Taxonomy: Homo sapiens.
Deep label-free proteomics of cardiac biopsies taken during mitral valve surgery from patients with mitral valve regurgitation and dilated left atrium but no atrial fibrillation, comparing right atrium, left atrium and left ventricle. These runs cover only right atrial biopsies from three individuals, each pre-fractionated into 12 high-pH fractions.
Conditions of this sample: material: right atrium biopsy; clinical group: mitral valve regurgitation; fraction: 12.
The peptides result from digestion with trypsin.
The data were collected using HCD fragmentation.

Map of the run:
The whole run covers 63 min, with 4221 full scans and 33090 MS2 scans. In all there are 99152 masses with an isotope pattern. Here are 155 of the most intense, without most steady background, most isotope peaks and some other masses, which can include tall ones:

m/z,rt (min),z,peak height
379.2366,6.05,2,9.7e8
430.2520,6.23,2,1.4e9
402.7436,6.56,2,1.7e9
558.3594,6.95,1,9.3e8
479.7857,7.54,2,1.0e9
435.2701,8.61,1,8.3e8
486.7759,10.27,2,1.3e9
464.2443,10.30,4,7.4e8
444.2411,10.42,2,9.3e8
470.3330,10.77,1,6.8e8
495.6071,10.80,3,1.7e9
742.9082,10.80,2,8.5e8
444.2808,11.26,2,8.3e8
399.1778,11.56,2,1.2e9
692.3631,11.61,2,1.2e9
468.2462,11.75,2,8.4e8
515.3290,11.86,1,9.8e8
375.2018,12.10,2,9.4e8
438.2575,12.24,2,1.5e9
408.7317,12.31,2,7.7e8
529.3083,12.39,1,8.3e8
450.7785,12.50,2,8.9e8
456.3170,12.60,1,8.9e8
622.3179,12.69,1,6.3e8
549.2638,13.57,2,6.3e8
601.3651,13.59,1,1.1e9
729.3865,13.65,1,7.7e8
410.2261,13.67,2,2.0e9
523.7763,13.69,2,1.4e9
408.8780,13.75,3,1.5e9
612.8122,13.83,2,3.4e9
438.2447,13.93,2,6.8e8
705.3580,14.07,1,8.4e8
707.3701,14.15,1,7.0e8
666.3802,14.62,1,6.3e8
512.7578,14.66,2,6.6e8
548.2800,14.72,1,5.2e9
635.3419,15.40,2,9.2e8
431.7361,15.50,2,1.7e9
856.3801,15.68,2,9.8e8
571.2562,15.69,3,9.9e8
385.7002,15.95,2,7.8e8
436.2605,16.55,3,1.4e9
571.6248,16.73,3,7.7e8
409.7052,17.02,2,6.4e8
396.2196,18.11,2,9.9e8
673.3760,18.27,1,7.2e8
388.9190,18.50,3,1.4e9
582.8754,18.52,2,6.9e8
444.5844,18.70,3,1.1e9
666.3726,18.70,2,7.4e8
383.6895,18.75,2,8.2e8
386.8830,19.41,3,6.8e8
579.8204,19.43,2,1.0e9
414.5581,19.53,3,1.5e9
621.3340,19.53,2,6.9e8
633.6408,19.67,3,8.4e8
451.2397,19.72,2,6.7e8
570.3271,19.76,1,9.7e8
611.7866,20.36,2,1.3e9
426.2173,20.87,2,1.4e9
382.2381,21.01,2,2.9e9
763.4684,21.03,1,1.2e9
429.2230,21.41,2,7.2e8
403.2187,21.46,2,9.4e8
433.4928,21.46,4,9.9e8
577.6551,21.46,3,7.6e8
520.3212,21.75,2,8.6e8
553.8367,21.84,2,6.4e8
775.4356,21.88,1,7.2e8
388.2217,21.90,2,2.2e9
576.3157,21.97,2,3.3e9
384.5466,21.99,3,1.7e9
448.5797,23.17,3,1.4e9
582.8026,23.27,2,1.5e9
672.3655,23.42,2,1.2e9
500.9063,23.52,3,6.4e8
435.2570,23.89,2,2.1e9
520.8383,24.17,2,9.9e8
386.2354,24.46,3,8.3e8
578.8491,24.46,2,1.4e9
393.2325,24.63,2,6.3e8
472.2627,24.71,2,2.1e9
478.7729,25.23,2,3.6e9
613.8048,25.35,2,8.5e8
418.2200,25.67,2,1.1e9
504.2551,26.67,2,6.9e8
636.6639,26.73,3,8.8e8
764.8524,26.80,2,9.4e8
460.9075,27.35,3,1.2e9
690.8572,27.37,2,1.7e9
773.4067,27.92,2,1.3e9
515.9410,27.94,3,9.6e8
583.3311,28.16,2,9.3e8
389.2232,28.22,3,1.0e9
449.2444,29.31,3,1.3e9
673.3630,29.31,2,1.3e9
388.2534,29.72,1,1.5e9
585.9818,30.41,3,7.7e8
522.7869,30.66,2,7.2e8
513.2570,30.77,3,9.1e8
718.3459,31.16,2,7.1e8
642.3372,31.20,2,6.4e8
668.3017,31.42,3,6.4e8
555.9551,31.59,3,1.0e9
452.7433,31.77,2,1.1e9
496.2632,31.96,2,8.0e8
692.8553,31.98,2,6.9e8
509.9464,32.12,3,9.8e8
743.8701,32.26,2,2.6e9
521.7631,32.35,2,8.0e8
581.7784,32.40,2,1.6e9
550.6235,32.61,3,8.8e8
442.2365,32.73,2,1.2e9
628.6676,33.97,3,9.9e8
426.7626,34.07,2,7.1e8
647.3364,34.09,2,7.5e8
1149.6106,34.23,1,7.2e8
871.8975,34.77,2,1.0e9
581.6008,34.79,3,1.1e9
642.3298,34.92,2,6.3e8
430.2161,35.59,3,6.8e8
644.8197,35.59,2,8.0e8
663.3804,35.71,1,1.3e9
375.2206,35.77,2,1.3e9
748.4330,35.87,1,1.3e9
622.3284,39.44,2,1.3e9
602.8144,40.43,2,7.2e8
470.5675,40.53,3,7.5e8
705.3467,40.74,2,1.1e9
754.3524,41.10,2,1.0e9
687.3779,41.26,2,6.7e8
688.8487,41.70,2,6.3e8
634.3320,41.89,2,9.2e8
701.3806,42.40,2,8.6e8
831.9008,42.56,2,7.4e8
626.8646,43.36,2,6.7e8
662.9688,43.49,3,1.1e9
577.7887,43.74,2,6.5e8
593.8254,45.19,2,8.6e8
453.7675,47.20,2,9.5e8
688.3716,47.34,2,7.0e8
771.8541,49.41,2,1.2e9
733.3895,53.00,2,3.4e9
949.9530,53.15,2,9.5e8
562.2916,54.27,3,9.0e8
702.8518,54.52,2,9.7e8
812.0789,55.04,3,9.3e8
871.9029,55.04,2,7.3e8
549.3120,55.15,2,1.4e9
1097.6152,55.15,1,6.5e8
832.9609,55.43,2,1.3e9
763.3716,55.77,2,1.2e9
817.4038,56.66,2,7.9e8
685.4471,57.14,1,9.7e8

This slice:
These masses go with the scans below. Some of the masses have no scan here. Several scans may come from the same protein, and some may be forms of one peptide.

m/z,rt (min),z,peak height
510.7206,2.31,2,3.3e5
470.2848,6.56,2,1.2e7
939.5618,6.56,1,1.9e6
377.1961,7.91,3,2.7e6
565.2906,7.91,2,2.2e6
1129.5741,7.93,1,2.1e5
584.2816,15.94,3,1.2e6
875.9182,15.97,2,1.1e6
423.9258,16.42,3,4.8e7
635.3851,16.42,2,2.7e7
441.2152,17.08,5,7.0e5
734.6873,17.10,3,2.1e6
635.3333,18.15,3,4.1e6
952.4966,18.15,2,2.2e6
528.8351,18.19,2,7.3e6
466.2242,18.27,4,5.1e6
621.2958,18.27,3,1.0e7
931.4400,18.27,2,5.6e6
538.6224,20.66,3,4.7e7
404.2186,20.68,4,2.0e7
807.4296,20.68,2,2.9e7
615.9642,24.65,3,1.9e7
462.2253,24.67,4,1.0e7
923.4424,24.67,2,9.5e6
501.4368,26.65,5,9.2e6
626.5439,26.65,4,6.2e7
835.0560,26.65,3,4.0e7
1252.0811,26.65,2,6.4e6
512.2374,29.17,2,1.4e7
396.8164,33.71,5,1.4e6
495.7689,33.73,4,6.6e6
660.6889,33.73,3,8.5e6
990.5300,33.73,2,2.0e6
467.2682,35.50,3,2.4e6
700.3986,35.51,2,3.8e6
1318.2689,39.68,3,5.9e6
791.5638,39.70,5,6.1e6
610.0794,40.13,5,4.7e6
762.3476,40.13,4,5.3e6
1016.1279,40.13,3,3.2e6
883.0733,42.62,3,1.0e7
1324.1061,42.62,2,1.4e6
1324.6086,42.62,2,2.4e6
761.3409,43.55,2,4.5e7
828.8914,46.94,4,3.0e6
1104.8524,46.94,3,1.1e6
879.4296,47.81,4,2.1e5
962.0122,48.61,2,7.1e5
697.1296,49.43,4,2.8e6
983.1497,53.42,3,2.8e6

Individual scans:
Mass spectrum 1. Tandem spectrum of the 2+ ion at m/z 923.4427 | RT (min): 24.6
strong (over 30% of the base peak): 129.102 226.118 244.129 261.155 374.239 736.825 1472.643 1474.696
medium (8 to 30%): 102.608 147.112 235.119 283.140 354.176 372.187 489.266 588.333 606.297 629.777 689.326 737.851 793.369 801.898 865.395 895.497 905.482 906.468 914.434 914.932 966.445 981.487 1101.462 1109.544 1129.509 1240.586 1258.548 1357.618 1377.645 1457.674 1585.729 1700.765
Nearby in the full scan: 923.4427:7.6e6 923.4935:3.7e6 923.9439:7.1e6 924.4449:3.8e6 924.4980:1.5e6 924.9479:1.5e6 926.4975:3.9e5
Putative peptide: AGDKPHMQTYEVDLNK
Confidence: confident
Protein: Succinate dehydrogenase [ubiquinone] iron-sulfur subunit, mitochondrial (SDHB, P21912)
Peak annotations:
y1: 147.112
y2: 261.155
y3: 374.239
y4: 489.266
y5: 588.333
y8: 981.487
y9: 1109.544
y10: 1240.586
y11: 1377.645
y11++: 689.326
y12: 1474.696
y12++: 737.851
y13++: 801.898
b4: 372.187
b6: 606.297
b8: 865.395
b9: 966.445
b10: 1129.509
b11: 1258.548
b11++: 629.777
b12: 1357.618
b13: 1472.643
b13++: 736.825
b14: 1585.729
b14++: 793.369
y1-H2O: 129.102
y2-NH3: 244.129
y12-NH3: 1457.674
b4-H2O: 354.176
precursor-H2O++: 914.434
precursor-NH3++: 914.932
internal PH: 235.119

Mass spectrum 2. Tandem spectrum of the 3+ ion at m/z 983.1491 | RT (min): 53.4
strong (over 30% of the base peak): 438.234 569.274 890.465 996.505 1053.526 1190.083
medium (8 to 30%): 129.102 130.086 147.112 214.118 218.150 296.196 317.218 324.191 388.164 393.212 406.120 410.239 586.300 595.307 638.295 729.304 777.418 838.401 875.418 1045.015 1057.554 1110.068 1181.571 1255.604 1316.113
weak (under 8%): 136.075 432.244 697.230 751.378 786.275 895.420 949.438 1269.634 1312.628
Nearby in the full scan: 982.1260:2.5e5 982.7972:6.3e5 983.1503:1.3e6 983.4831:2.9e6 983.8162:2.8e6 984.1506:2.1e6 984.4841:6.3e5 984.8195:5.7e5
Putative peptide: (-17.03)-QLVNMC(+57.02)INPDPEKRPDVTYVYDVAK
Confidence: confident
Protein: Serine/threonine-protein kinase Nek7 (NEK7, Q8TDX7)
Peak annotations:
y1: 147.112
y2: 218.150
y3: 317.218
y4: 432.244
y5: 595.307
y9: 1057.554
y11: 1269.634
y13++: 777.418
y15++: 890.465
y17++: 996.505
y18++: 1053.526
y19++: 1110.068
y20++: 1190.083
y21++: 1255.604
y22++: 1312.628
y22+++: 875.418
b3: 324.191
b4: 438.234
b5: 569.274
b6: 729.304
b22++: 1316.113
y1-H2O: 129.102
y1-NH3: 130.086
y18-NH3++: 1045.015
y20-NH3++: 1181.571
a3: 296.196
a4: 410.239
internal VN: 214.118
internal C(+57.02)IN: 388.164
internal NMC(+57.02): 406.120
imm Y: 136.075

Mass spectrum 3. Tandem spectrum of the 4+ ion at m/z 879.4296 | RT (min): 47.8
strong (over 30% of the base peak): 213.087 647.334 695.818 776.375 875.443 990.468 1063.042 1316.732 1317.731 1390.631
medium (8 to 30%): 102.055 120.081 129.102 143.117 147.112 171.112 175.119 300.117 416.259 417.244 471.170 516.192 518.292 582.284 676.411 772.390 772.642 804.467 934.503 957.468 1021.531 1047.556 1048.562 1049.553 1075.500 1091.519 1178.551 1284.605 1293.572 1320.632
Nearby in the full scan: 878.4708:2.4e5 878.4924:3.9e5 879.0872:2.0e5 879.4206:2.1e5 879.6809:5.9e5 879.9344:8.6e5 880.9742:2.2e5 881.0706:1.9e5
Putative peptide: EGLNSVIKPTQYKPVPDEEPN(+0.98)STDVEETLER
Confidence: probable
Protein: Tropomodulin-1 (TMOD1, P28289)
Peak annotations:
y1: 175.119
y3: 417.244
y4: 518.292
y5: 647.334
y6: 776.375
y7: 875.443
y8: 990.468
y9: 1091.519
y10: 1178.551
y11: 1293.572
y12: 1390.631
y12++: 695.818
b19++: 1063.042
b24++: 1320.632
b6-H2O: 582.284
a1: 102.055
internal GL-CO: 143.117
internal GL: 171.112
internal PD: 213.087
internal PN(+0.98)S: 300.117
internal PDEE: 471.170
internal PN(+0.98)STD: 516.192

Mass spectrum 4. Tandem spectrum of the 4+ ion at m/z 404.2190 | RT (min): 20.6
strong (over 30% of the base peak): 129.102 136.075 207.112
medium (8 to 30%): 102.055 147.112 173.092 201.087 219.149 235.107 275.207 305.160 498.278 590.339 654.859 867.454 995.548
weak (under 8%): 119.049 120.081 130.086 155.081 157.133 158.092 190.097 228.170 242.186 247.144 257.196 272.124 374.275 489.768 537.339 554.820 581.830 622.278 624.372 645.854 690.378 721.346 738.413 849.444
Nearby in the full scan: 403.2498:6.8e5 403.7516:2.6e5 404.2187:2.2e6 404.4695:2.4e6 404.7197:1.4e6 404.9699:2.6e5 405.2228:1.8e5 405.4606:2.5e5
Putative peptide: AYAEALKENSYVKK
Confidence: confident
Protein: Tropomodulin-1 (TMOD1, P28289)
Peak annotations:
y1: 147.112
y2: 275.207
y3: 374.275
y4: 537.339
y5: 624.372
y6: 738.413
y7: 867.454
y8: 995.548
y8++: 498.278
y9++: 554.820
y10++: 590.339
y11++: 654.859
y12++: 690.378
b2: 235.107
y1-H2O: 129.102
y1-NH3: 130.086
y2-H2O: 257.196
y7-H2O: 849.444
y8-NH3++: 489.768
y10-NH3++: 581.830
y11-H2O++: 645.854
a2: 207.112
internal AE-CO: 173.092
internal AE: 201.087
internal VK: 228.170
internal LK: 242.186
internal AEA: 272.124
imm E: 102.055
imm Y: 136.075

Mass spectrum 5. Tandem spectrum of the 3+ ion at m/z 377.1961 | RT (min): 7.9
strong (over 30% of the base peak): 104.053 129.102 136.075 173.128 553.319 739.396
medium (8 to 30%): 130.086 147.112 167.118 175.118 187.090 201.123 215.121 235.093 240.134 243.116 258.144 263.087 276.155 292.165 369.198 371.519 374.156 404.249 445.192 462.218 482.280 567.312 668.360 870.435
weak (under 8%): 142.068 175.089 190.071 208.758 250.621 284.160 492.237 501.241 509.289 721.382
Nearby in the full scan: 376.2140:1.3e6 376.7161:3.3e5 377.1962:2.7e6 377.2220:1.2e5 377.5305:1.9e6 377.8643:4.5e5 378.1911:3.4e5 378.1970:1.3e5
Putative peptide: KMMATYKEK
Confidence: confident
Protein: Succinate dehydrogenase [ubiquinone] iron-sulfur subunit, mitochondrial (SDHB, P21912)
Peak annotations:
y1: 147.112
y2: 276.155
y3: 404.249
y4: 567.312
y4++: 284.160
y5: 668.360
y6: 739.396
y7: 870.435
y8++: 501.241
b4: 462.218
b8++: 492.237
y1-H2O: 129.102
y1-NH3: 130.086
y2-H2O: 258.144
y6-H2O: 721.382
b2-NH3: 243.116
b3-NH3: 374.156
b3-H2O++: 187.090
b4-NH3: 445.192
precursor-NH3+++: 371.519
internal MM-CO: 235.093
internal MM: 263.087
internal YK: 292.165
imm M: 104.053
imm Y: 136.075

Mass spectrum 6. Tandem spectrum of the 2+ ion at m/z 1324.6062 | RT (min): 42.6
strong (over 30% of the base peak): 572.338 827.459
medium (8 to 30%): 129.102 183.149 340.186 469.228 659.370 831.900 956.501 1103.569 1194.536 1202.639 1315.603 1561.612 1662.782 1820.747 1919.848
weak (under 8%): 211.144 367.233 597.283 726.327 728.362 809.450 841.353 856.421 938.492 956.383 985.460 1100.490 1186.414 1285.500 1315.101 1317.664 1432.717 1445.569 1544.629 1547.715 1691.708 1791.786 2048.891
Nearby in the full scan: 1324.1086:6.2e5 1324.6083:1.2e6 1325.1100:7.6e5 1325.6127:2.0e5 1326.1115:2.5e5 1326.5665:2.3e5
Putative peptide: MKPIEEGAEDDDDVFEPASPNTLK with an M+1 precursor
Confidence: confident
Protein: Popeye domain-containing protein 1 (POPDC1, Q8NE79)
Peak annotations:
y5: 572.338
y6: 659.370
y8: 827.459
y9: 956.501
y10: 1103.569
y11: 1202.639
y12: 1317.664
y14: 1547.715
y16: 1791.786
y18: 1919.848
y19: 2048.891
b6: 728.362
b8: 856.421
b9: 985.460
b10: 1100.490
b13: 1445.569
b14: 1544.629
b15: 1691.708
b16: 1820.747
y1-H2O: 129.102
y8-H2O: 809.450
y9-H2O: 938.492
precursor-H2O++: 1315.101
internal PI-CO: 183.149
internal PI: 211.144
internal PIE: 340.186
internal PIEE: 469.228
internal PIEEGA: 597.283
precursor-H2O++ M+1: 1315.603

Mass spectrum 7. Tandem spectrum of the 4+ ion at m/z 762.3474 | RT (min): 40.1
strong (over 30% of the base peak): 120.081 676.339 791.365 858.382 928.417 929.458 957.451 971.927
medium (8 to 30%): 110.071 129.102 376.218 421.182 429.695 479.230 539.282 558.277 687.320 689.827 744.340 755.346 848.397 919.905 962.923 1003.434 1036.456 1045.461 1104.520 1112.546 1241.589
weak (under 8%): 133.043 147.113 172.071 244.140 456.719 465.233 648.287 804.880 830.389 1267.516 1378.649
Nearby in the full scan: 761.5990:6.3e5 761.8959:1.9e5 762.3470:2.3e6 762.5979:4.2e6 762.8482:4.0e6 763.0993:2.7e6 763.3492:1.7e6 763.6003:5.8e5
Putative peptide: SRWQEGNVFSC(+57.02)SVMHEALHN(+0.98)HYTQK
Confidence: confident
Protein: Immunoglobulin heavy constant gamma 4 (IGHG4, P01861)
Peak annotations:
y1: 147.113
y3: 376.218
y4: 539.282
y5: 676.339
y6: 791.365
y7: 928.417
y9: 1112.546
y10: 1241.589
y11: 1378.649
y11++: 689.827
y12++: 755.346
y13++: 804.880
y14++: 848.397
y16++: 971.927
y16+++: 648.287
y17++: 1045.461
b2: 244.140
b4: 558.277
b5: 687.320
b6: 744.340
b7: 858.382
b7++: 429.695
b8: 957.451
b8++: 479.230
b9: 1104.520
b17++: 1003.434
y1-H2O: 129.102
y15-NH3++: 919.905
y16-H2O++: 962.923
y17-H2O++: 1036.456
b7-NH3++: 421.182
a7: 830.389
a8: 929.458
internal GN: 172.071
imm H: 110.071
imm F: 120.081
imm C(cam): 133.043

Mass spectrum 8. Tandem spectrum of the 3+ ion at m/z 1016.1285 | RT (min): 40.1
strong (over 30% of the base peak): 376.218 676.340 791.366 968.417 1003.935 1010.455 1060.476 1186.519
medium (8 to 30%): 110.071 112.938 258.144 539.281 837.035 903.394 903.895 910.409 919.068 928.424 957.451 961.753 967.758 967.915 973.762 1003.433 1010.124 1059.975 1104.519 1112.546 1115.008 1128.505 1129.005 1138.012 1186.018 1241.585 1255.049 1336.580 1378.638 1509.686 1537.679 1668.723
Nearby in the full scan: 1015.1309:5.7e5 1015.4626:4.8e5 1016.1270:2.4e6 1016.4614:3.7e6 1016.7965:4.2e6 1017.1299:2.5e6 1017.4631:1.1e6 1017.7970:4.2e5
The same neutral mass as scan 7, at another charge and at about the same time. The peaks in common include scan 7's y3, y4, y5, y6, y7, y9, y10 and y11.
Putative peptide: SRWQEGNVFSC(+57.02)SVMHEALHN(+0.98)HYTQK
Confidence: confident
Protein: Immunoglobulin heavy constant gamma 4 (IGHG4, P01861)
Peak annotations:
y3: 376.218
y4: 539.281
y5: 676.340
y6: 791.366
y7: 928.424
y9: 1112.546
y10: 1241.585
y11: 1378.638
y12: 1509.686
b8: 957.451
b9: 1104.519
b13: 1537.679
b14: 1668.723
b15++: 903.394
b16++: 967.915
b17++: 1003.433
b18++: 1059.975
b19++: 1128.505
b20++: 1186.018
y2-NH3: 258.144
y7-H2O: 910.409
precursor-H2O+++: 1010.124
precursor-NH3+++: 1010.455
imm H: 110.071
b15++ M+1: 903.895
b16++ M+1: 968.417
b17++ M+1: 1003.935
b18++ M+1: 1060.476
b19++ M+1: 1129.005
b20++ M+1: 1186.519

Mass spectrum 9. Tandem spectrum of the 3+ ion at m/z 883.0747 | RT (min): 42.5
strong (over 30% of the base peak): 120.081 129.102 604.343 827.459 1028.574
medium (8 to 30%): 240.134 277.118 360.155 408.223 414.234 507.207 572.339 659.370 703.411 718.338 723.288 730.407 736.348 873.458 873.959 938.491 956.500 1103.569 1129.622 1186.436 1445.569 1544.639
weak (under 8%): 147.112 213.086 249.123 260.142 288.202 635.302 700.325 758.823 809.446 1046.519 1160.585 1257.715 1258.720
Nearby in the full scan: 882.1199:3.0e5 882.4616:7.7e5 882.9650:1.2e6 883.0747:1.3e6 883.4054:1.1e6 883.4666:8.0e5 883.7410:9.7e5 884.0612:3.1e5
Putative peptide: MKPIEEGAEDDDDVFEPASPNTLK
Confidence: probable
Protein: Popeye domain-containing protein 1 (POPDC1, Q8NE79)
Peak annotations:
y1: 147.112
y5: 572.339
y6: 659.370
y7: 730.407
y8: 827.459
y8++: 414.234
y9: 956.500
y10: 1103.569
b2: 260.142
b13: 1445.569
b13++: 723.288
b14: 1544.639
y1-H2O: 129.102
y8-H2O: 809.446
y9-H2O: 938.491
internal FE-CO: 249.123
internal FE: 277.118
imm F: 120.081

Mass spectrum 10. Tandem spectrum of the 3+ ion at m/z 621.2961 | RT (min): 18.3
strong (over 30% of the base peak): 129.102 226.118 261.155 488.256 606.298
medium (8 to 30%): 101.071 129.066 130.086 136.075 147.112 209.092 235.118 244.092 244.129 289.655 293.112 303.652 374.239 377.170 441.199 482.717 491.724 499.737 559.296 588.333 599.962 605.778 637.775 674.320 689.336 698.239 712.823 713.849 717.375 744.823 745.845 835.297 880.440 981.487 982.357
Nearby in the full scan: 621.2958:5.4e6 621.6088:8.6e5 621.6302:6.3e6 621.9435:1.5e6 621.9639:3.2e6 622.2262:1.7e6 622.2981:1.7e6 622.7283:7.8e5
Relative to scan 1, this peptide measures about 16.00 Da heavier. Shared peaks include that scan's b6, y1, y2, y3, y5 and y8. Moved by the same mass, divided by the ion's charge: scan 1's b11++ to 637.775, b13++ to 744.823, y12++ to 745.845.
Putative peptide: AGDKPHM(+15.99)QTYEVDLNK
Confidence: confident
Protein: Succinate dehydrogenase [ubiquinone] iron-sulfur subunit, mitochondrial (SDHB, P21912)
Peak annotations:
y1: 147.112
y2: 261.155
y3: 374.239
y5: 588.333
y6: 717.375
y7: 880.440
y8: 981.487
y12++: 745.845
b2: 129.066
b3: 244.092
b6: 606.298
b6++: 303.652
b7++: 377.170
b8++: 441.199
b9++: 491.724
b11++: 637.775
b13++: 744.823
y1-H2O: 129.102
y1-NH3: 130.086
y2-NH3: 244.129
y12-CH4SO++: 713.849
b5-H2O++: 226.118
b7-CH4SO: 689.336
b9-H2O++: 482.717
a2: 101.071
precursor-CH4SO+++: 599.962
internal PH: 235.118
internal YE: 293.112
imm Y: 136.075

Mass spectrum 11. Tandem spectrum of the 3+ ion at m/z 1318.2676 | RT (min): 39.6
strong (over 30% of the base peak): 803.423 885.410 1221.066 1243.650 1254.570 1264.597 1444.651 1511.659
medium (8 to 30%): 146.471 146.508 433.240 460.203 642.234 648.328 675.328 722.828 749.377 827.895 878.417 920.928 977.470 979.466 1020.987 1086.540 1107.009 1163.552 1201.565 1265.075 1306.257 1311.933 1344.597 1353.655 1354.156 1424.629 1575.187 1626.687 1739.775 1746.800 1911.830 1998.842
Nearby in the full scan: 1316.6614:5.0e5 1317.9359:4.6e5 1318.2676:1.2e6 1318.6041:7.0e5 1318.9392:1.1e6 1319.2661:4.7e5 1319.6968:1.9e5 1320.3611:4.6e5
Putative peptide: KSEDSKKPADDQDPIDALSGDLDSC(+57.02)PSTTETSQNTAK with an M+1 precursor
Confidence: confident
Protein: Calpastatin (CAST, P20810)
Peak annotations:
y4: 433.240
y6: 648.328
y7: 749.377
y8: 878.417
y9: 979.466
y12: 1264.597
y13: 1424.629
y14: 1511.659
y15: 1626.687
y16: 1739.775
y18: 1911.830
y19: 1998.842
y24++: 1254.570
y30++: 1575.187
y33++: 1746.800
b4: 460.203
b6: 675.328
b7: 803.423
b10: 1086.540
b11: 1201.565
b13: 1444.651
b13++: 722.828
b15++: 827.895
b16++: 885.410
b17++: 920.928
b18++: 977.470
b19++: 1020.987
b21++: 1107.009
b22++: 1163.552
b23++: 1221.066
b25++: 1344.597
precursor-H2O+++: 1311.933
internal PADDQD: 642.234

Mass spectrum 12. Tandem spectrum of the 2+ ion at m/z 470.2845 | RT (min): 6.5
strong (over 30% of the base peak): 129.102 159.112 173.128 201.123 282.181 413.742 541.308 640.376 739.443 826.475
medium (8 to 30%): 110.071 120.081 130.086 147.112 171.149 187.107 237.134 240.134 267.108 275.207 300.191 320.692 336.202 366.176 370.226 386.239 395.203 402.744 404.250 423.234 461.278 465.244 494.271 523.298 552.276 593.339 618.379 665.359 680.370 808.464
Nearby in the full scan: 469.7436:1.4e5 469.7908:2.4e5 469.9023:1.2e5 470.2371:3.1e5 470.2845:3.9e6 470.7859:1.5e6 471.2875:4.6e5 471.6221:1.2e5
Putative peptide: LSVVHEKK
Confidence: confident
Protein: Calpastatin (CAST, P20810)
Peak annotations:
y1: 147.112
y2: 275.207
y3: 404.250
y4: 541.308
y5: 640.376
y5++: 320.692
y6: 739.443
y6++: 370.226
y7: 826.475
y7++: 413.742
b2: 201.123
b3: 300.191
b6: 665.359
y1-H2O: 129.102
y1-NH3: 130.086
y3-H2O: 386.239
y4-H2O: 523.298
y7-H2O: 808.464
b3-H2O: 282.181
a2: 173.128
precursor-H2O++: 461.278
internal SV-CO: 159.112
internal SV: 187.107
internal VH: 237.134
internal HE: 267.108
internal VVH: 336.202
internal VHE: 366.176
internal HEK: 395.203
internal SVVH: 423.234
internal VVHE: 465.244
internal VHEK: 494.271
imm H: 110.071

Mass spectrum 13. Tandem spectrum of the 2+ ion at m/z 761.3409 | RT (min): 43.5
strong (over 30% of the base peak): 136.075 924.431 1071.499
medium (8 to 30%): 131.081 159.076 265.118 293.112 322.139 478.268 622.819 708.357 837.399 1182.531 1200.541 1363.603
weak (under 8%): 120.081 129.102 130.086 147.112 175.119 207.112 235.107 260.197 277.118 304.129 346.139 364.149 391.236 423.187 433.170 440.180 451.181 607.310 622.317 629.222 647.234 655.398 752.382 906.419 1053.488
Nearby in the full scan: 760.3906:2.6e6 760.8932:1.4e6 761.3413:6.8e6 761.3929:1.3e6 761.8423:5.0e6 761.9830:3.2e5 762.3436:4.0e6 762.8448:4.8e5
Putative peptide: SAYEFSETESMLK
Confidence: confident
Protein: Leukotriene A-4 hydrolase (LTA4H, P09960)
Peak annotations:
y1: 147.112
y2: 260.197
y3: 391.236
y4: 478.268
y5: 607.310
y6: 708.357
y7: 837.399
y8: 924.431
y9: 1071.499
y10: 1200.541
y11: 1363.603
b2: 159.076
b3: 322.139
b4: 451.181
y1-H2O: 129.102
y1-NH3: 130.086
y8-H2O: 906.419
y9-H2O: 1053.488
y10-H2O: 1182.531
b3-H2O: 304.129
b4-H2O: 433.170
a2: 131.081
a4: 423.187
internal AY-CO: 207.112
internal AY: 235.107
internal YE-CO: 265.118
internal EF: 277.118
internal YE: 293.112
internal AYE-H2O: 346.139
internal AYE: 364.149
internal YEF: 440.180
imm F: 120.081
imm Y: 136.075

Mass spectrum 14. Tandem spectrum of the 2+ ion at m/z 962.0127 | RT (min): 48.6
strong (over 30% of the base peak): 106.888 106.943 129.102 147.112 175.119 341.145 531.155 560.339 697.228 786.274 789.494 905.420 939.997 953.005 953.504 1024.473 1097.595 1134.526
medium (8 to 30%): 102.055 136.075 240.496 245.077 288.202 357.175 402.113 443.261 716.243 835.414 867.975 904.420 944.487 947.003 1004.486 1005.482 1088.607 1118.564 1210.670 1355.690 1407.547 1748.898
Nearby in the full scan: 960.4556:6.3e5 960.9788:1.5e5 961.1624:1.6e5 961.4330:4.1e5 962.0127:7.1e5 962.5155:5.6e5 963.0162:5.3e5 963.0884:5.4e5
Putative peptide: STPAITLESPDIKYPLR plus a sodium ion in place of a proton (+21.982 Da), site not determined
Confidence: possible
Protein: NADH-cytochrome b5 reductase 3 (CYB5R3, P00387), if the peptide is right
Peak annotations:
y1: 175.119
y2: 288.202
y6: 789.494
y9: 1088.607
y15++: 867.975
b4: 357.175
b8: 835.414
b11: 1134.526
b16: 1748.898
precursor-H2O++: 953.005
precursor-NH3++: 953.504
imm Y: 136.075

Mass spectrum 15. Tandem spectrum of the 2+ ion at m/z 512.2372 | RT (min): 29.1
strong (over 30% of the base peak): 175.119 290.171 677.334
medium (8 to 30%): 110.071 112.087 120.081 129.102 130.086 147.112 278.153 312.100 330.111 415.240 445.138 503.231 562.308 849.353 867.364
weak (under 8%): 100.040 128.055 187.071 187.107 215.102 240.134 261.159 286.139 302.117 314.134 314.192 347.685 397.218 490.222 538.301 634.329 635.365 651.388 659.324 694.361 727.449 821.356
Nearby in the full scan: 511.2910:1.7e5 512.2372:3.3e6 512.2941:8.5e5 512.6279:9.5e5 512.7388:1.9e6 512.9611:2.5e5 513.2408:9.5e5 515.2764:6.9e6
Putative peptide: C(+39.99)SVDFTRR
Confidence: likely
Protein: Leukotriene A-4 hydrolase (LTA4H, P09960), if the peptide is right
Peak annotations:
y1: 175.119
y4++: 290.171
y5: 694.361
y5++: 347.685
y6++: 397.218
b3: 330.111
b4: 445.138
b7: 849.353
y2-NH3: 314.192
y3-NH3: 415.240
y4-NH3: 562.308
y5-NH3: 677.334
b3-H2O: 312.100
a3: 302.117
a7: 821.356
precursor-H2O++: 503.231
internal SV: 187.107
internal VD: 215.102
imm R-NH3: 112.087
imm F: 120.081

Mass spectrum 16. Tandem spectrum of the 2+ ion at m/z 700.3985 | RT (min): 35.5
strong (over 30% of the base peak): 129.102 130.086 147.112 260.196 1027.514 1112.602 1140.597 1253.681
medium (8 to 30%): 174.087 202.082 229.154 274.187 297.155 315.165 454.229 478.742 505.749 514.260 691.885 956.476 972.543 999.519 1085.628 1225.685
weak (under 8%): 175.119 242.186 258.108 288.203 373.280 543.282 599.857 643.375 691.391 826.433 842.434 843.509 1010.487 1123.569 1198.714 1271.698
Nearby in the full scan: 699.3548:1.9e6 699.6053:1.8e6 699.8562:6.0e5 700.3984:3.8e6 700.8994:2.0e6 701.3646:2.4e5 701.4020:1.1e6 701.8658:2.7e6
Putative peptide: NSLLERENALLK
Confidence: confident
Protein: TSC22 domain family protein 2 (TSC22D2, O75157)
Peak annotations:
y1: 147.112
y2: 260.196
y3: 373.280
y7: 843.509
y8: 972.543
y9: 1085.628
y10: 1198.714
y10++: 599.857
y11++: 643.375
b2: 202.082
b3: 315.165
b7: 842.434
b8: 956.476
b8++: 478.742
b9: 1027.514
b9++: 514.260
b10: 1140.597
b11: 1253.681
y1-H2O: 129.102
y1-NH3: 130.086
y2-H2O: 242.186
b3-H2O: 297.155
b9-NH3: 1010.487
b9-NH3++: 505.749
b10-NH3: 1123.569
a2: 174.087
a9: 999.519
a10: 1112.602
a11: 1225.685
precursor-H2O++: 691.391
precursor-NH3++: 691.885

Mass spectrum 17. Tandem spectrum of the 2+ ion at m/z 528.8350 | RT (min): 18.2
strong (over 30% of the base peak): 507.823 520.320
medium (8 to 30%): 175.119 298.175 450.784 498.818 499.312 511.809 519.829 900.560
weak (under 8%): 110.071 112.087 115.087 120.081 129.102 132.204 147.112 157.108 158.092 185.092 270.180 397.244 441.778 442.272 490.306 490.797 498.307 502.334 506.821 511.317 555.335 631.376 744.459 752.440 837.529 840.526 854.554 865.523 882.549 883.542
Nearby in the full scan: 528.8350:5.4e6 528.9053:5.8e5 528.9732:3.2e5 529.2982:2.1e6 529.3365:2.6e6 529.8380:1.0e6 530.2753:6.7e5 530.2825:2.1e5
Putative peptide: RRLETLLR
Confidence: confident
Protein: BAG family molecular chaperone regulator 2 (BAG2, O95816)
Peak annotations:
y1: 175.119
y4: 502.334
y5: 631.376
y6: 744.459
y7: 900.560
y7++: 450.784
b4: 555.335
b7: 882.549
b7++: 441.778
y1-H2O: 157.108
y1-NH3: 158.092
y7-NH3: 883.542
y7-NH3++: 442.272
b6-NH3: 752.440
b7-NH3: 865.523
a7: 854.554
precursor-H2O++: 519.829
precursor-NH3++: 520.320
imm R-NH3: 112.087

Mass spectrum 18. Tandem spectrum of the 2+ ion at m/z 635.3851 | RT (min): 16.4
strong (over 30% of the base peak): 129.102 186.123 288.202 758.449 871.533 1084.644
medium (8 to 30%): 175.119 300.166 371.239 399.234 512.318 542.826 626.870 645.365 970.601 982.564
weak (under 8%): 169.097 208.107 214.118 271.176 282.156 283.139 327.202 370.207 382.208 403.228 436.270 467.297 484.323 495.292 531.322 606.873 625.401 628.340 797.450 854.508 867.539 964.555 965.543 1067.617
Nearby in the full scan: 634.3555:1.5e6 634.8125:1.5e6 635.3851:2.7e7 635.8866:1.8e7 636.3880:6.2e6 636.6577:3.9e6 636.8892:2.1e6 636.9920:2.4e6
Putative peptide: GKNVLINKDIR
Confidence: confident
Protein: Calreticulin (CALR, P27797)
Peak annotations:
y1: 175.119
y2: 288.202
y3: 403.228
y4: 531.322
y5: 645.365
y6: 758.449
y7: 871.533
y7++: 436.270
y8: 970.601
y9: 1084.644
y9++: 542.826
y10++: 606.873
b2: 186.123
b3: 300.166
b4: 399.234
b5: 512.318
b6: 625.401
b8: 867.539
b9: 982.564
y2-NH3: 271.176
y5-NH3: 628.340
y7-NH3: 854.508
y9-NH3: 1067.617
b2-NH3: 169.097
b3-H2O: 282.156
b3-NH3: 283.139
b4-NH3: 382.208
b5-NH3: 495.292
b9-H2O: 964.555
b9-NH3: 965.543
a4: 371.239
a5: 484.323
precursor-NH3++: 626.870
internal NV: 214.118
internal NVL: 327.202

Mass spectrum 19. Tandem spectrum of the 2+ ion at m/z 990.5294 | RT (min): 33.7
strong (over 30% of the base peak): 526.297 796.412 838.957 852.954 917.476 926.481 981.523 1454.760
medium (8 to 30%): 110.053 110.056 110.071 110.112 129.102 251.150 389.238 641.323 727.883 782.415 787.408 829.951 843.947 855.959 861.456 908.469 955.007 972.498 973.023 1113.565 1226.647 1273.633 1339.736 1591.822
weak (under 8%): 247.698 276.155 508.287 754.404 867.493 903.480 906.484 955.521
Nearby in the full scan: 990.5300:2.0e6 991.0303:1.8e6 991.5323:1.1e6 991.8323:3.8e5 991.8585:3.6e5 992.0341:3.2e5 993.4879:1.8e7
Putative peptide: APTGPFKREELLDHLEK
Confidence: confident
Protein: Tropomodulin-1 (TMOD1, P28289)
Peak annotations:
y2: 276.155
y3: 389.238
y4: 526.297
y5: 641.323
y6: 754.404
y7: 867.493
y14++: 855.959
y15++: 906.484
y16++: 955.007
b10: 1113.565
b11: 1226.647
b12: 1339.736
b13: 1454.760
b13++: 727.883
b14: 1591.822
b14++: 796.412
b15++: 852.954
b16++: 917.476
y1-H2O: 129.102
y4-H2O: 508.287
b14-H2O++: 787.408
b15-H2O++: 843.947
b16-H2O++: 908.469
precursor-H2O++: 981.523
internal HL: 251.150
imm H: 110.071

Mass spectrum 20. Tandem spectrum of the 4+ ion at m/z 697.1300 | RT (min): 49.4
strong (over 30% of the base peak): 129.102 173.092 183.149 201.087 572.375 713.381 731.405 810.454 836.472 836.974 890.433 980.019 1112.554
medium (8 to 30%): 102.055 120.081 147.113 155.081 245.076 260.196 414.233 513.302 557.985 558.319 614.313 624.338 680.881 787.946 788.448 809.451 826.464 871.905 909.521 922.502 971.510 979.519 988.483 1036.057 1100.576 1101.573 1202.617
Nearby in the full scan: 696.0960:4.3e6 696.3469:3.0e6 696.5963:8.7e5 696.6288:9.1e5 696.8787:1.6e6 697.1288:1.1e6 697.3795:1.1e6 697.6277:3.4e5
Putative peptide: no confident match

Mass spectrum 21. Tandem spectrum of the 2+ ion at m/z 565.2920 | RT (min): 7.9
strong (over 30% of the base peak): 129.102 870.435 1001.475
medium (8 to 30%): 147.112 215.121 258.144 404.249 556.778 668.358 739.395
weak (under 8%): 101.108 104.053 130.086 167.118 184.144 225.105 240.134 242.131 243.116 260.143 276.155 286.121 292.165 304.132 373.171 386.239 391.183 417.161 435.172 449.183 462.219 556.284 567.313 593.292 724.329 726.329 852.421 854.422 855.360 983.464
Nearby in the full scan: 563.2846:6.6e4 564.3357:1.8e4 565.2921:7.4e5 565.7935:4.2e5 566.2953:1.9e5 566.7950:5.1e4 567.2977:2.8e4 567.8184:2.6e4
Same neutral mass as scan 5, in a different charge state and at about the same time. Shared peaks include scan 5's b4, y1, y2, y3, y4, y5, y6 and y7.
Putative peptide: KMMATYKEK
Confidence: confident
Protein: Succinate dehydrogenase [ubiquinone] iron-sulfur subunit, mitochondrial (SDHB, P21912)
Peak annotations:
y1: 147.112
y2: 276.155
y3: 404.249
y4: 567.313
y5: 668.358
y6: 739.395
y7: 870.435
y8: 1001.475
b2: 260.143
b3: 391.183
b4: 462.219
b6: 726.329
b7: 854.422
b8: 983.464
y1-H2O: 129.102
y1-NH3: 130.086
y2-H2O: 258.144
y3-H2O: 386.239
y7-H2O: 852.421
b2-H2O: 242.131
b2-NH3: 243.116
b3-H2O: 373.171
a1: 101.108
precursor-H2O++: 556.284
precursor-NH3++: 556.778
internal MAT-H2O: 286.121
internal YK: 292.165
internal MAT: 304.132
internal MMAT: 435.172
imm M: 104.053

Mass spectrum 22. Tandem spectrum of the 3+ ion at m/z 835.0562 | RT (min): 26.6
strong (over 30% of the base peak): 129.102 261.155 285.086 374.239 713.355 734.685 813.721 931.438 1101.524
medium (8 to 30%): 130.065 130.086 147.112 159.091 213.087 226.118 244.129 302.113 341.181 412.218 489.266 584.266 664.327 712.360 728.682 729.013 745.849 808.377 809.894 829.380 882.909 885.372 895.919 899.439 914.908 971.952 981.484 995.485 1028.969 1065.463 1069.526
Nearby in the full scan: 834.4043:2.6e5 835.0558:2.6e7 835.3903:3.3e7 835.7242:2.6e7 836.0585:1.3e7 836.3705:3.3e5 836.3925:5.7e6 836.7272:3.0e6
Compared with scan 10, the neutral mass is about 641.28 Da heavier. Recurring here: scan 10's y1, y2, y3, y8 and y12++. Shifted by that mass, divided by the ion's charge: that scan's b3 to 885.372 (b8 here), b13++ to 1065.463 (b18++ here).
Putative peptide: WDPDKAGDKPHM(+15.99)QTYEVDLNK
Confidence: confident
Protein: Succinate dehydrogenase [ubiquinone] iron-sulfur subunit, mitochondrial (SDHB, P21912)
Peak annotations:
y1: 147.112
y2: 261.155
y3: 374.239
y4: 489.266
y8: 981.484
y12++: 745.849
y13++: 809.894
y15++: 895.919
y16++: 931.438
y17++: 995.485
y19++: 1101.524
y19+++: 734.685
b2: 302.113
b8: 885.372
b18++: 1065.463
y1-H2O: 129.102
y1-NH3: 130.086
y2-NH3: 244.129
y16-CH4SO++: 899.439
y19-CH4SO++: 1069.526
precursor-CH4SO+++: 813.721
precursor-NH3+++: 829.380
internal DP: 213.087
internal PDK: 341.181
internal PDKA: 412.218
internal PDKAGD: 584.266
imm W: 159.091

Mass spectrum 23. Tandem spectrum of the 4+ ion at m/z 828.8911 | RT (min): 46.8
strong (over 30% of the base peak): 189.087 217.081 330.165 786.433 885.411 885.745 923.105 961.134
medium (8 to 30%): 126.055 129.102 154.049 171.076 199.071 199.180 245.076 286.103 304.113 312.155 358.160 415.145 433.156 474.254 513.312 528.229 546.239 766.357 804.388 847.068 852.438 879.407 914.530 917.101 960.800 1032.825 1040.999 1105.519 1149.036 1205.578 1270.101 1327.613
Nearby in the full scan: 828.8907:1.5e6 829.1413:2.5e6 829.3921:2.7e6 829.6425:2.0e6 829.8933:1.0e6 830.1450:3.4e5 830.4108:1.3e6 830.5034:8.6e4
Putative peptide: SESELIDELSEDFDRSEC(+57.02)KEKPSKPTEK
Confidence: confident
Protein: Calpastatin (CAST, P20810)
Peak annotations:
y4: 474.254
y7: 786.433
y8: 914.530
y14++: 852.438
y17++: 1040.999
y18++: 1105.519
y19++: 1149.036
y19+++: 766.357
y20++: 1205.578
y21++: 1270.101
y21+++: 847.068
y22++: 1327.613
y22+++: 885.411
y23+++: 923.105
y24+++: 960.800
y26+++: 1032.825
b2: 217.081
b3: 304.113
b4: 433.156
b5: 546.239
y1-H2O: 129.102
b2-H2O: 199.071
b3-H2O: 286.103
b4-H2O: 415.145
b5-H2O: 528.229
a2: 189.087
internal DE: 245.076
internal SEL-H2O: 312.155
internal SEL: 330.165
internal IDE: 358.160
y22+++ M+1: 885.745
y24+++ M+1: 961.134

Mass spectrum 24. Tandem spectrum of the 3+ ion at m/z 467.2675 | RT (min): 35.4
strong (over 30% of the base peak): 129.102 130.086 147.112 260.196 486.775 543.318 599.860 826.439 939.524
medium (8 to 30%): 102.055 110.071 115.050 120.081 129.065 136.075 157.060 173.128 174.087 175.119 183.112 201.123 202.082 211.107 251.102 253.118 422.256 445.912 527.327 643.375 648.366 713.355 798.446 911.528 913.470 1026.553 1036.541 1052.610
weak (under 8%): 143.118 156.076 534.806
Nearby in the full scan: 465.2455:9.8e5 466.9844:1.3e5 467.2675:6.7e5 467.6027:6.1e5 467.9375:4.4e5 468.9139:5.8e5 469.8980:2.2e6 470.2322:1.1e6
Same neutral mass as scan 16, in a different charge state and at about the same time. The peaks in common include that scan's b2, y1, y2, y10++ and y11++.
Putative peptide: NSLLERENALLK
Confidence: confident
Protein: TSC22 domain family protein 2 (TSC22D2, O75157)
Peak annotations:
y1: 147.112
y2: 260.196
y7++: 422.256
y8++: 486.775
y9++: 543.318
y10++: 599.860
y11++: 643.375
b2: 202.082
y1-H2O: 129.102
y1-NH3: 130.086
y9-NH3++: 534.806
a2: 174.087
internal SL-CO: 173.128
internal SL-H2O: 183.112
internal SL: 201.123
imm E: 102.055

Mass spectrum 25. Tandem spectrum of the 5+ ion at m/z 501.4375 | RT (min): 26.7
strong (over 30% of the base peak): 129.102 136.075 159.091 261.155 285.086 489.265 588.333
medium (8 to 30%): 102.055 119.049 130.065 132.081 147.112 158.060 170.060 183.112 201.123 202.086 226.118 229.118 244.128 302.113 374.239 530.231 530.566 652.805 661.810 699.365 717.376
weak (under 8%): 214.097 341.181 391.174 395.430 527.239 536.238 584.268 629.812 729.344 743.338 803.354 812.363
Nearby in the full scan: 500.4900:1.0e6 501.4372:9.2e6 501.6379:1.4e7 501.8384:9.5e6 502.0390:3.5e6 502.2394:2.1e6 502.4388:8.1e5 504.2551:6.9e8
The same neutral mass as scan 22, at another charge and at about the same time. The peaks in common include that scan's b2, y1, y2, y3 and y4.
Putative peptide: WDPDKAGDKPHM(+15.99)QTYEVDLNK
Confidence: probable
Protein: Succinate dehydrogenase [ubiquinone] iron-sulfur subunit, mitochondrial (SDHB, P21912)
Peak annotations:
y1: 147.112
y2: 261.155
y3: 374.239
y4: 489.265
y5: 588.333
y6: 717.376
b2: 302.113
b14++: 812.363
y1-H2O: 129.102
y2-NH3: 244.128
y6-H2O: 699.365
b14-H2O++: 803.354
internal EV-CO: 201.123
internal EV: 229.118
internal PDK: 341.181
internal PDKAGD: 584.268
imm E: 102.055
imm Y: 136.075
imm W: 159.091

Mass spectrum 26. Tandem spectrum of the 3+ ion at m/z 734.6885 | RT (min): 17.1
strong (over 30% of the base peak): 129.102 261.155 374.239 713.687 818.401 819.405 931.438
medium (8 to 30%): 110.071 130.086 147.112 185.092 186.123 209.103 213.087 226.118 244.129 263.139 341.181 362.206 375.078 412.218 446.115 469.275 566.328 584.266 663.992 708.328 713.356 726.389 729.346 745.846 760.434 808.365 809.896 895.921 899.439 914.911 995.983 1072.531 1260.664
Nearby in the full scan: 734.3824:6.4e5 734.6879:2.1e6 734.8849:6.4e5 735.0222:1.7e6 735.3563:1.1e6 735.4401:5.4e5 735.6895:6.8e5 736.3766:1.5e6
Against scan 22, this peptide measures about 301.10 Da lighter. The peaks in common include scan 22's y1, y2, y3, y12++, y13++, y15++ and y16++. Shifted by that mass, divided by the ion's charge: scan 22's b8 to 584.266 (b6 here), b18++ to 914.911 (b16++ here).
Putative peptide: PDKAGDKPHM(+15.99)QTYEVDLNK
Confidence: probable
Protein: Succinate dehydrogenase [ubiquinone] iron-sulfur subunit, mitochondrial (SDHB, P21912)
Peak annotations:
y1: 147.112
y2: 261.155
y3: 374.239
y12++: 745.846
y13++: 809.896
y15++: 895.921
y16++: 931.438
y17+++: 663.992
b2: 213.087
b3: 341.181
b4: 412.218
b6: 584.266
b16++: 914.911
y1-H2O: 129.102
y1-NH3: 130.086
y2-NH3: 244.129
y16-CH4SO++: 899.439
b5-H2O++: 226.118
a2: 185.092
precursor-CH4SO+++: 713.356
imm H: 110.071
precursor-CH4SO+++ M+1: 713.687

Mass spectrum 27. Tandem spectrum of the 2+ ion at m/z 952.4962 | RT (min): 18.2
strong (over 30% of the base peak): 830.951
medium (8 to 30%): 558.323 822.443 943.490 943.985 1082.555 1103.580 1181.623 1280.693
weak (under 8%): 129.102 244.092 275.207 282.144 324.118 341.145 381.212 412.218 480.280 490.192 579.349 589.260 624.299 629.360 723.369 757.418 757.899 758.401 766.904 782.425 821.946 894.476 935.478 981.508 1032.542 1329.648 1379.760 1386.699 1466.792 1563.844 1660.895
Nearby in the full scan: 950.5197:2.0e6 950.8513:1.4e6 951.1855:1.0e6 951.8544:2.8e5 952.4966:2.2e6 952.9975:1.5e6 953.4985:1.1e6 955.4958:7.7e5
Putative peptide: QDPPSVVVTSHQAPGEKK
Confidence: confident
Protein: Zinc-alpha-2-glycoprotein (AZGP1, P25311)
Peak annotations:
y2: 275.207
y5: 558.323
y6: 629.360
y7: 757.418
y8: 894.476
y9: 981.508
y10: 1082.555
y11: 1181.623
y12: 1280.693
y13: 1379.760
y14: 1466.792
y15: 1563.844
y15++: 782.425
y16: 1660.895
y16++: 830.951
b2: 244.092
b3: 341.145
b6: 624.299
b7: 723.369
y1-H2O: 129.102
y16-H2O++: 821.946
b3-NH3: 324.118
b13-NH3: 1329.648
precursor-H2O++: 943.490
precursor-NH3++: 943.985
internal PPS: 282.144
internal PPSV: 381.212
internal PGEK: 412.218
internal PPSVV: 480.280
internal PPSVVV: 579.349
y16-H2O++ M+1: 822.443

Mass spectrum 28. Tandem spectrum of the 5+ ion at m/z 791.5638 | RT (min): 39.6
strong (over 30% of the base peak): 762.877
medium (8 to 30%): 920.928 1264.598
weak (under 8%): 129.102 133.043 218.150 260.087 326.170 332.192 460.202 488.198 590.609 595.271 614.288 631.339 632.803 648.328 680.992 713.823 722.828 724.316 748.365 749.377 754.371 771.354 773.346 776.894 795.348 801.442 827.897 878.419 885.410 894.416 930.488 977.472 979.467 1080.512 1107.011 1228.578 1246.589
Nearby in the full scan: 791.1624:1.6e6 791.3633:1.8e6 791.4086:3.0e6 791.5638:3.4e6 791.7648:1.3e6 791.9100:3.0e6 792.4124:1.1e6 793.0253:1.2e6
Putative peptide: no confident match

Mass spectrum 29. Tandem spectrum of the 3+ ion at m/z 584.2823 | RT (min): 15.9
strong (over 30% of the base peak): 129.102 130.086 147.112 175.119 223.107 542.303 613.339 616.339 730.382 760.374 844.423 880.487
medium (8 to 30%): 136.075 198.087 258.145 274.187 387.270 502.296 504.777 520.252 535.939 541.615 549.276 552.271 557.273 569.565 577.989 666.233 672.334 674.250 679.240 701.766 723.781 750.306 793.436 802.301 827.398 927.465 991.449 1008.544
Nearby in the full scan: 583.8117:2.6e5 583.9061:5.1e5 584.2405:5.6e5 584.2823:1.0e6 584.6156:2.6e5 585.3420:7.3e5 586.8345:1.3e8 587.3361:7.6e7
Putative peptide: LRASNAM(+15.99)M(+15.99)NNNDLVR
Confidence: confident
Protein: Tropomodulin-1 (TMOD1, P28289)
Peak annotations:
y1: 175.119
y2: 274.187
y3: 387.270
y4: 502.296
y5: 616.339
y6: 730.382
y7: 844.423
b5: 542.303
b6: 613.339
b7: 760.374
y7-NH3: 827.398
y8-CH4SO: 927.465

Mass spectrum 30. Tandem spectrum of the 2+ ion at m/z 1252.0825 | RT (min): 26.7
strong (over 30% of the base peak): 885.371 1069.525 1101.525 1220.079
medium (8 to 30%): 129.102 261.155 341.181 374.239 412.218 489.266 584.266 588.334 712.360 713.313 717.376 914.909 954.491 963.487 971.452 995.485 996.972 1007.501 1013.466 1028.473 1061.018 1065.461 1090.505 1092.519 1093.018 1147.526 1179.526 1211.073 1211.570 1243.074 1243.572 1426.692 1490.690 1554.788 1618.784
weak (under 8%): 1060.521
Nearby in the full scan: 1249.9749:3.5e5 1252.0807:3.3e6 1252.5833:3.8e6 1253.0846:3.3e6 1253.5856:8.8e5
Same neutral mass as scan 25, at another charge and at about the same time. Recurring here: scan 25's y2, y3, y4, y5 and y6.
Putative peptide: WDPDKAGDKPHM(+15.99)QTYEVDLNK
Confidence: confident
Protein: Succinate dehydrogenase [ubiquinone] iron-sulfur subunit, mitochondrial (SDHB, P21912)
Peak annotations:
y2: 261.155
y3: 374.239
y4: 489.266
y5: 588.334
y6: 717.376
y12: 1490.690
y13: 1618.784
y17++: 995.485
y19++: 1101.525
b8: 885.371
b9: 1013.466
b18++: 1065.461
y1-H2O: 129.102
y12-CH4SO: 1426.692
y13-CH4SO: 1554.788
y17-CH4SO++: 963.487
y19-CH4SO++: 1069.525
y19-NH3++: 1093.018
precursor-CH4SO++: 1220.079
precursor-H2O++: 1243.074
precursor-NH3++: 1243.572
internal PDK: 341.181
internal PDKA: 412.218
internal PDKAGD: 584.266

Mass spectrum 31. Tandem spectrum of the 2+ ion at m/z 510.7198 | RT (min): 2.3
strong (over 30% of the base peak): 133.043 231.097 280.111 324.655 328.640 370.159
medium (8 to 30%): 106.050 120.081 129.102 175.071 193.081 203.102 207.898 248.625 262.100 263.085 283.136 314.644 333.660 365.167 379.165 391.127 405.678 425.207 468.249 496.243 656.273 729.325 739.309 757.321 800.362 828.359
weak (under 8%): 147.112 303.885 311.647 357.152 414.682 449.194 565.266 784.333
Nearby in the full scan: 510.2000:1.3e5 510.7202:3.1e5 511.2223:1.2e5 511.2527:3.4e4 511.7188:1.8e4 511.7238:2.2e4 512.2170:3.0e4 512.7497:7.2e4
Putative peptide: RMHAC(+57.02)TASS
Confidence: confident
Protein: Serine/threonine-protein kinase Nek7 (NEK7, Q8TDX7)
Peak annotations:
y1: 106.050
y2: 193.081
y4: 365.167
b3: 425.207
b4: 496.243
b4++: 248.625
b5: 656.273
b5++: 328.640
b6: 757.321
b6++: 379.165
b7: 828.359
b7++: 414.682
y2-H2O: 175.071
b6-H2O: 739.309
b6-H2O++: 370.159
b7-H2O++: 405.678
b8-H2O++: 449.194
a4: 468.249
a6: 729.325
a7: 800.362
imm C(cam): 133.043

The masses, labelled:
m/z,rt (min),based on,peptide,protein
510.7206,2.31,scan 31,RMHAC(+57.02)TASS,NEK7
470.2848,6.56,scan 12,LSVVHEKK,CAST
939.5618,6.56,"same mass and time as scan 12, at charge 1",LSVVHEKK,CAST
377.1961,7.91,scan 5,KMMATYKEK,SDHB
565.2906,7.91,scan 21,KMMATYKEK,SDHB
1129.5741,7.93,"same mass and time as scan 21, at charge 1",KMMATYKEK,SDHB
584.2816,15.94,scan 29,LRASNAM(+15.99)M(+15.99)NNNDLVR,TMOD1
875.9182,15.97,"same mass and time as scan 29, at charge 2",LRASNAM(+15.99)M(+15.99)NNNDLVR,TMOD1
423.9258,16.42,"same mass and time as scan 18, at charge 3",GKNVLINKDIR,CALR
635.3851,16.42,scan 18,GKNVLINKDIR,CALR
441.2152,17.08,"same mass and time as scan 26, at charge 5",PDKAGDKPHM(+15.99)QTYEVDLNK,SDHB
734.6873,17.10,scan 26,PDKAGDKPHM(+15.99)QTYEVDLNK,SDHB
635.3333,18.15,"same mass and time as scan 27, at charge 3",QDPPSVVVTSHQAPGEKK,AZGP1
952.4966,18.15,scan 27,QDPPSVVVTSHQAPGEKK,AZGP1
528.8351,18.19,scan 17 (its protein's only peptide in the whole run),RRLETLLR,BAG2 (rests on one peptide)
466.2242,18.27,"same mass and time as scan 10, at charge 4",AGDKPHM(+15.99)QTYEVDLNK,SDHB
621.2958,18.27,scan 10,AGDKPHM(+15.99)QTYEVDLNK,SDHB
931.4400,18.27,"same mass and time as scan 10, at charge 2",AGDKPHM(+15.99)QTYEVDLNK,SDHB
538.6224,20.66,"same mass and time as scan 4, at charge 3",AYAEALKENSYVKK,TMOD1
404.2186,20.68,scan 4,AYAEALKENSYVKK,TMOD1
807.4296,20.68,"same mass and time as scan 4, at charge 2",AYAEALKENSYVKK,TMOD1
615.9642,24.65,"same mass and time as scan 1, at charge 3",AGDKPHMQTYEVDLNK,SDHB
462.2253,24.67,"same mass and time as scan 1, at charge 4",AGDKPHMQTYEVDLNK,SDHB
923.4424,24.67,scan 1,AGDKPHMQTYEVDLNK,SDHB
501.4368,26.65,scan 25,WDPDKAGDKPHM(+15.99)QTYEVDLNK,SDHB
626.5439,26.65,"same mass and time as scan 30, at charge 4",WDPDKAGDKPHM(+15.99)QTYEVDLNK,SDHB
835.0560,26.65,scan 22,WDPDKAGDKPHM(+15.99)QTYEVDLNK,SDHB
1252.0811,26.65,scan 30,WDPDKAGDKPHM(+15.99)QTYEVDLNK,SDHB
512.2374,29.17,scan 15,C(+39.99)SVDFTRR (uncertain),"LTA4H, if the peptide is right"
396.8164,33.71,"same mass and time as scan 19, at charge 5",APTGPFKREELLDHLEK,TMOD1
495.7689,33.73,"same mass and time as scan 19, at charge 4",APTGPFKREELLDHLEK,TMOD1
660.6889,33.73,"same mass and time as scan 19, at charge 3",APTGPFKREELLDHLEK,TMOD1
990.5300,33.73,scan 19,APTGPFKREELLDHLEK,TMOD1
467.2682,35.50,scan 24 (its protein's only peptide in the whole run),NSLLERENALLK,TSC22D2 (rests on one peptide)
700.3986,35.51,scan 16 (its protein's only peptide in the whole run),NSLLERENALLK,TSC22D2 (rests on one peptide)
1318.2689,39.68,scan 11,KSEDSKKPADDQDPIDALSGDLDSC(+57.02)PSTTETSQNTAK with an M+1 precursor,CAST
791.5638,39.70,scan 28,unknown,-
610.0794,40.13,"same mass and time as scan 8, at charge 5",SRWQEGNVFSC(+57.02)SVMHEALHN(+0.98)HYTQK,IGHG4
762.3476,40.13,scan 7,SRWQEGNVFSC(+57.02)SVMHEALHN(+0.98)HYTQK,IGHG4
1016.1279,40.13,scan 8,SRWQEGNVFSC(+57.02)SVMHEALHN(+0.98)HYTQK,IGHG4
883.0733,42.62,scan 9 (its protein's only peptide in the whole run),MKPIEEGAEDDDDVFEPASPNTLK,POPDC1 (rests on one peptide)
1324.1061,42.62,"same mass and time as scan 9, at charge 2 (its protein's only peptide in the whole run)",MKPIEEGAEDDDDVFEPASPNTLK,POPDC1 (rests on one peptide)
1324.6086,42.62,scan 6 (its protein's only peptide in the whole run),MKPIEEGAEDDDDVFEPASPNTLK with an M+1 precursor,POPDC1 (rests on one peptide)
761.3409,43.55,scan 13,SAYEFSETESMLK,LTA4H
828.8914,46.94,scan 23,SESELIDELSEDFDRSEC(+57.02)KEKPSKPTEK,CAST
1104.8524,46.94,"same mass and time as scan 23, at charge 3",SESELIDELSEDFDRSEC(+57.02)KEKPSKPTEK,CAST
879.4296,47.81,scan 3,EGLNSVIKPTQYKPVPDEEPN(+0.98)STDVEETLER,TMOD1
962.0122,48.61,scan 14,STPAITLESPDIKYPLR with a sodium ion in place of a proton (+21.982 Da) (unlocalised) (only a guess),"CYB5R3, if the peptide is right"
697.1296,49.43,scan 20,unknown,-
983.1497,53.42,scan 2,(-17.03)-QLVNMC(+57.02)INPDPEKRPDVTYVYDVAK,NEK7

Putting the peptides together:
- Scans 1, 5, 10, 21, 22, 25, 26 and 30: 4 peptides of Succinate dehydrogenase [ubiquinone] iron-sulfur subunit, mitochondrial (SDHB, P21912). These scans cover residues 47-67 and 268-276 of its 280 residues.
- Scans 2 and 31: 2 peptides of Serine/threonine-protein kinase Nek7 (NEK7, Q8TDX7). These scans cover residues 269-302 of its 302 residues.
- Scans 3, 4, 19 and 29: 4 peptides of Tropomodulin-1 (TMOD1, P28289). These scans cover residues 57-73, 159-189, 215-228 and 326-340 of its 359 residues.
- Scans 11, 12 and 23: 3 peptides of Calpastatin (CAST, P20810). These scans cover residues 44-51, 364-391 and 637-673 of its 708 residues.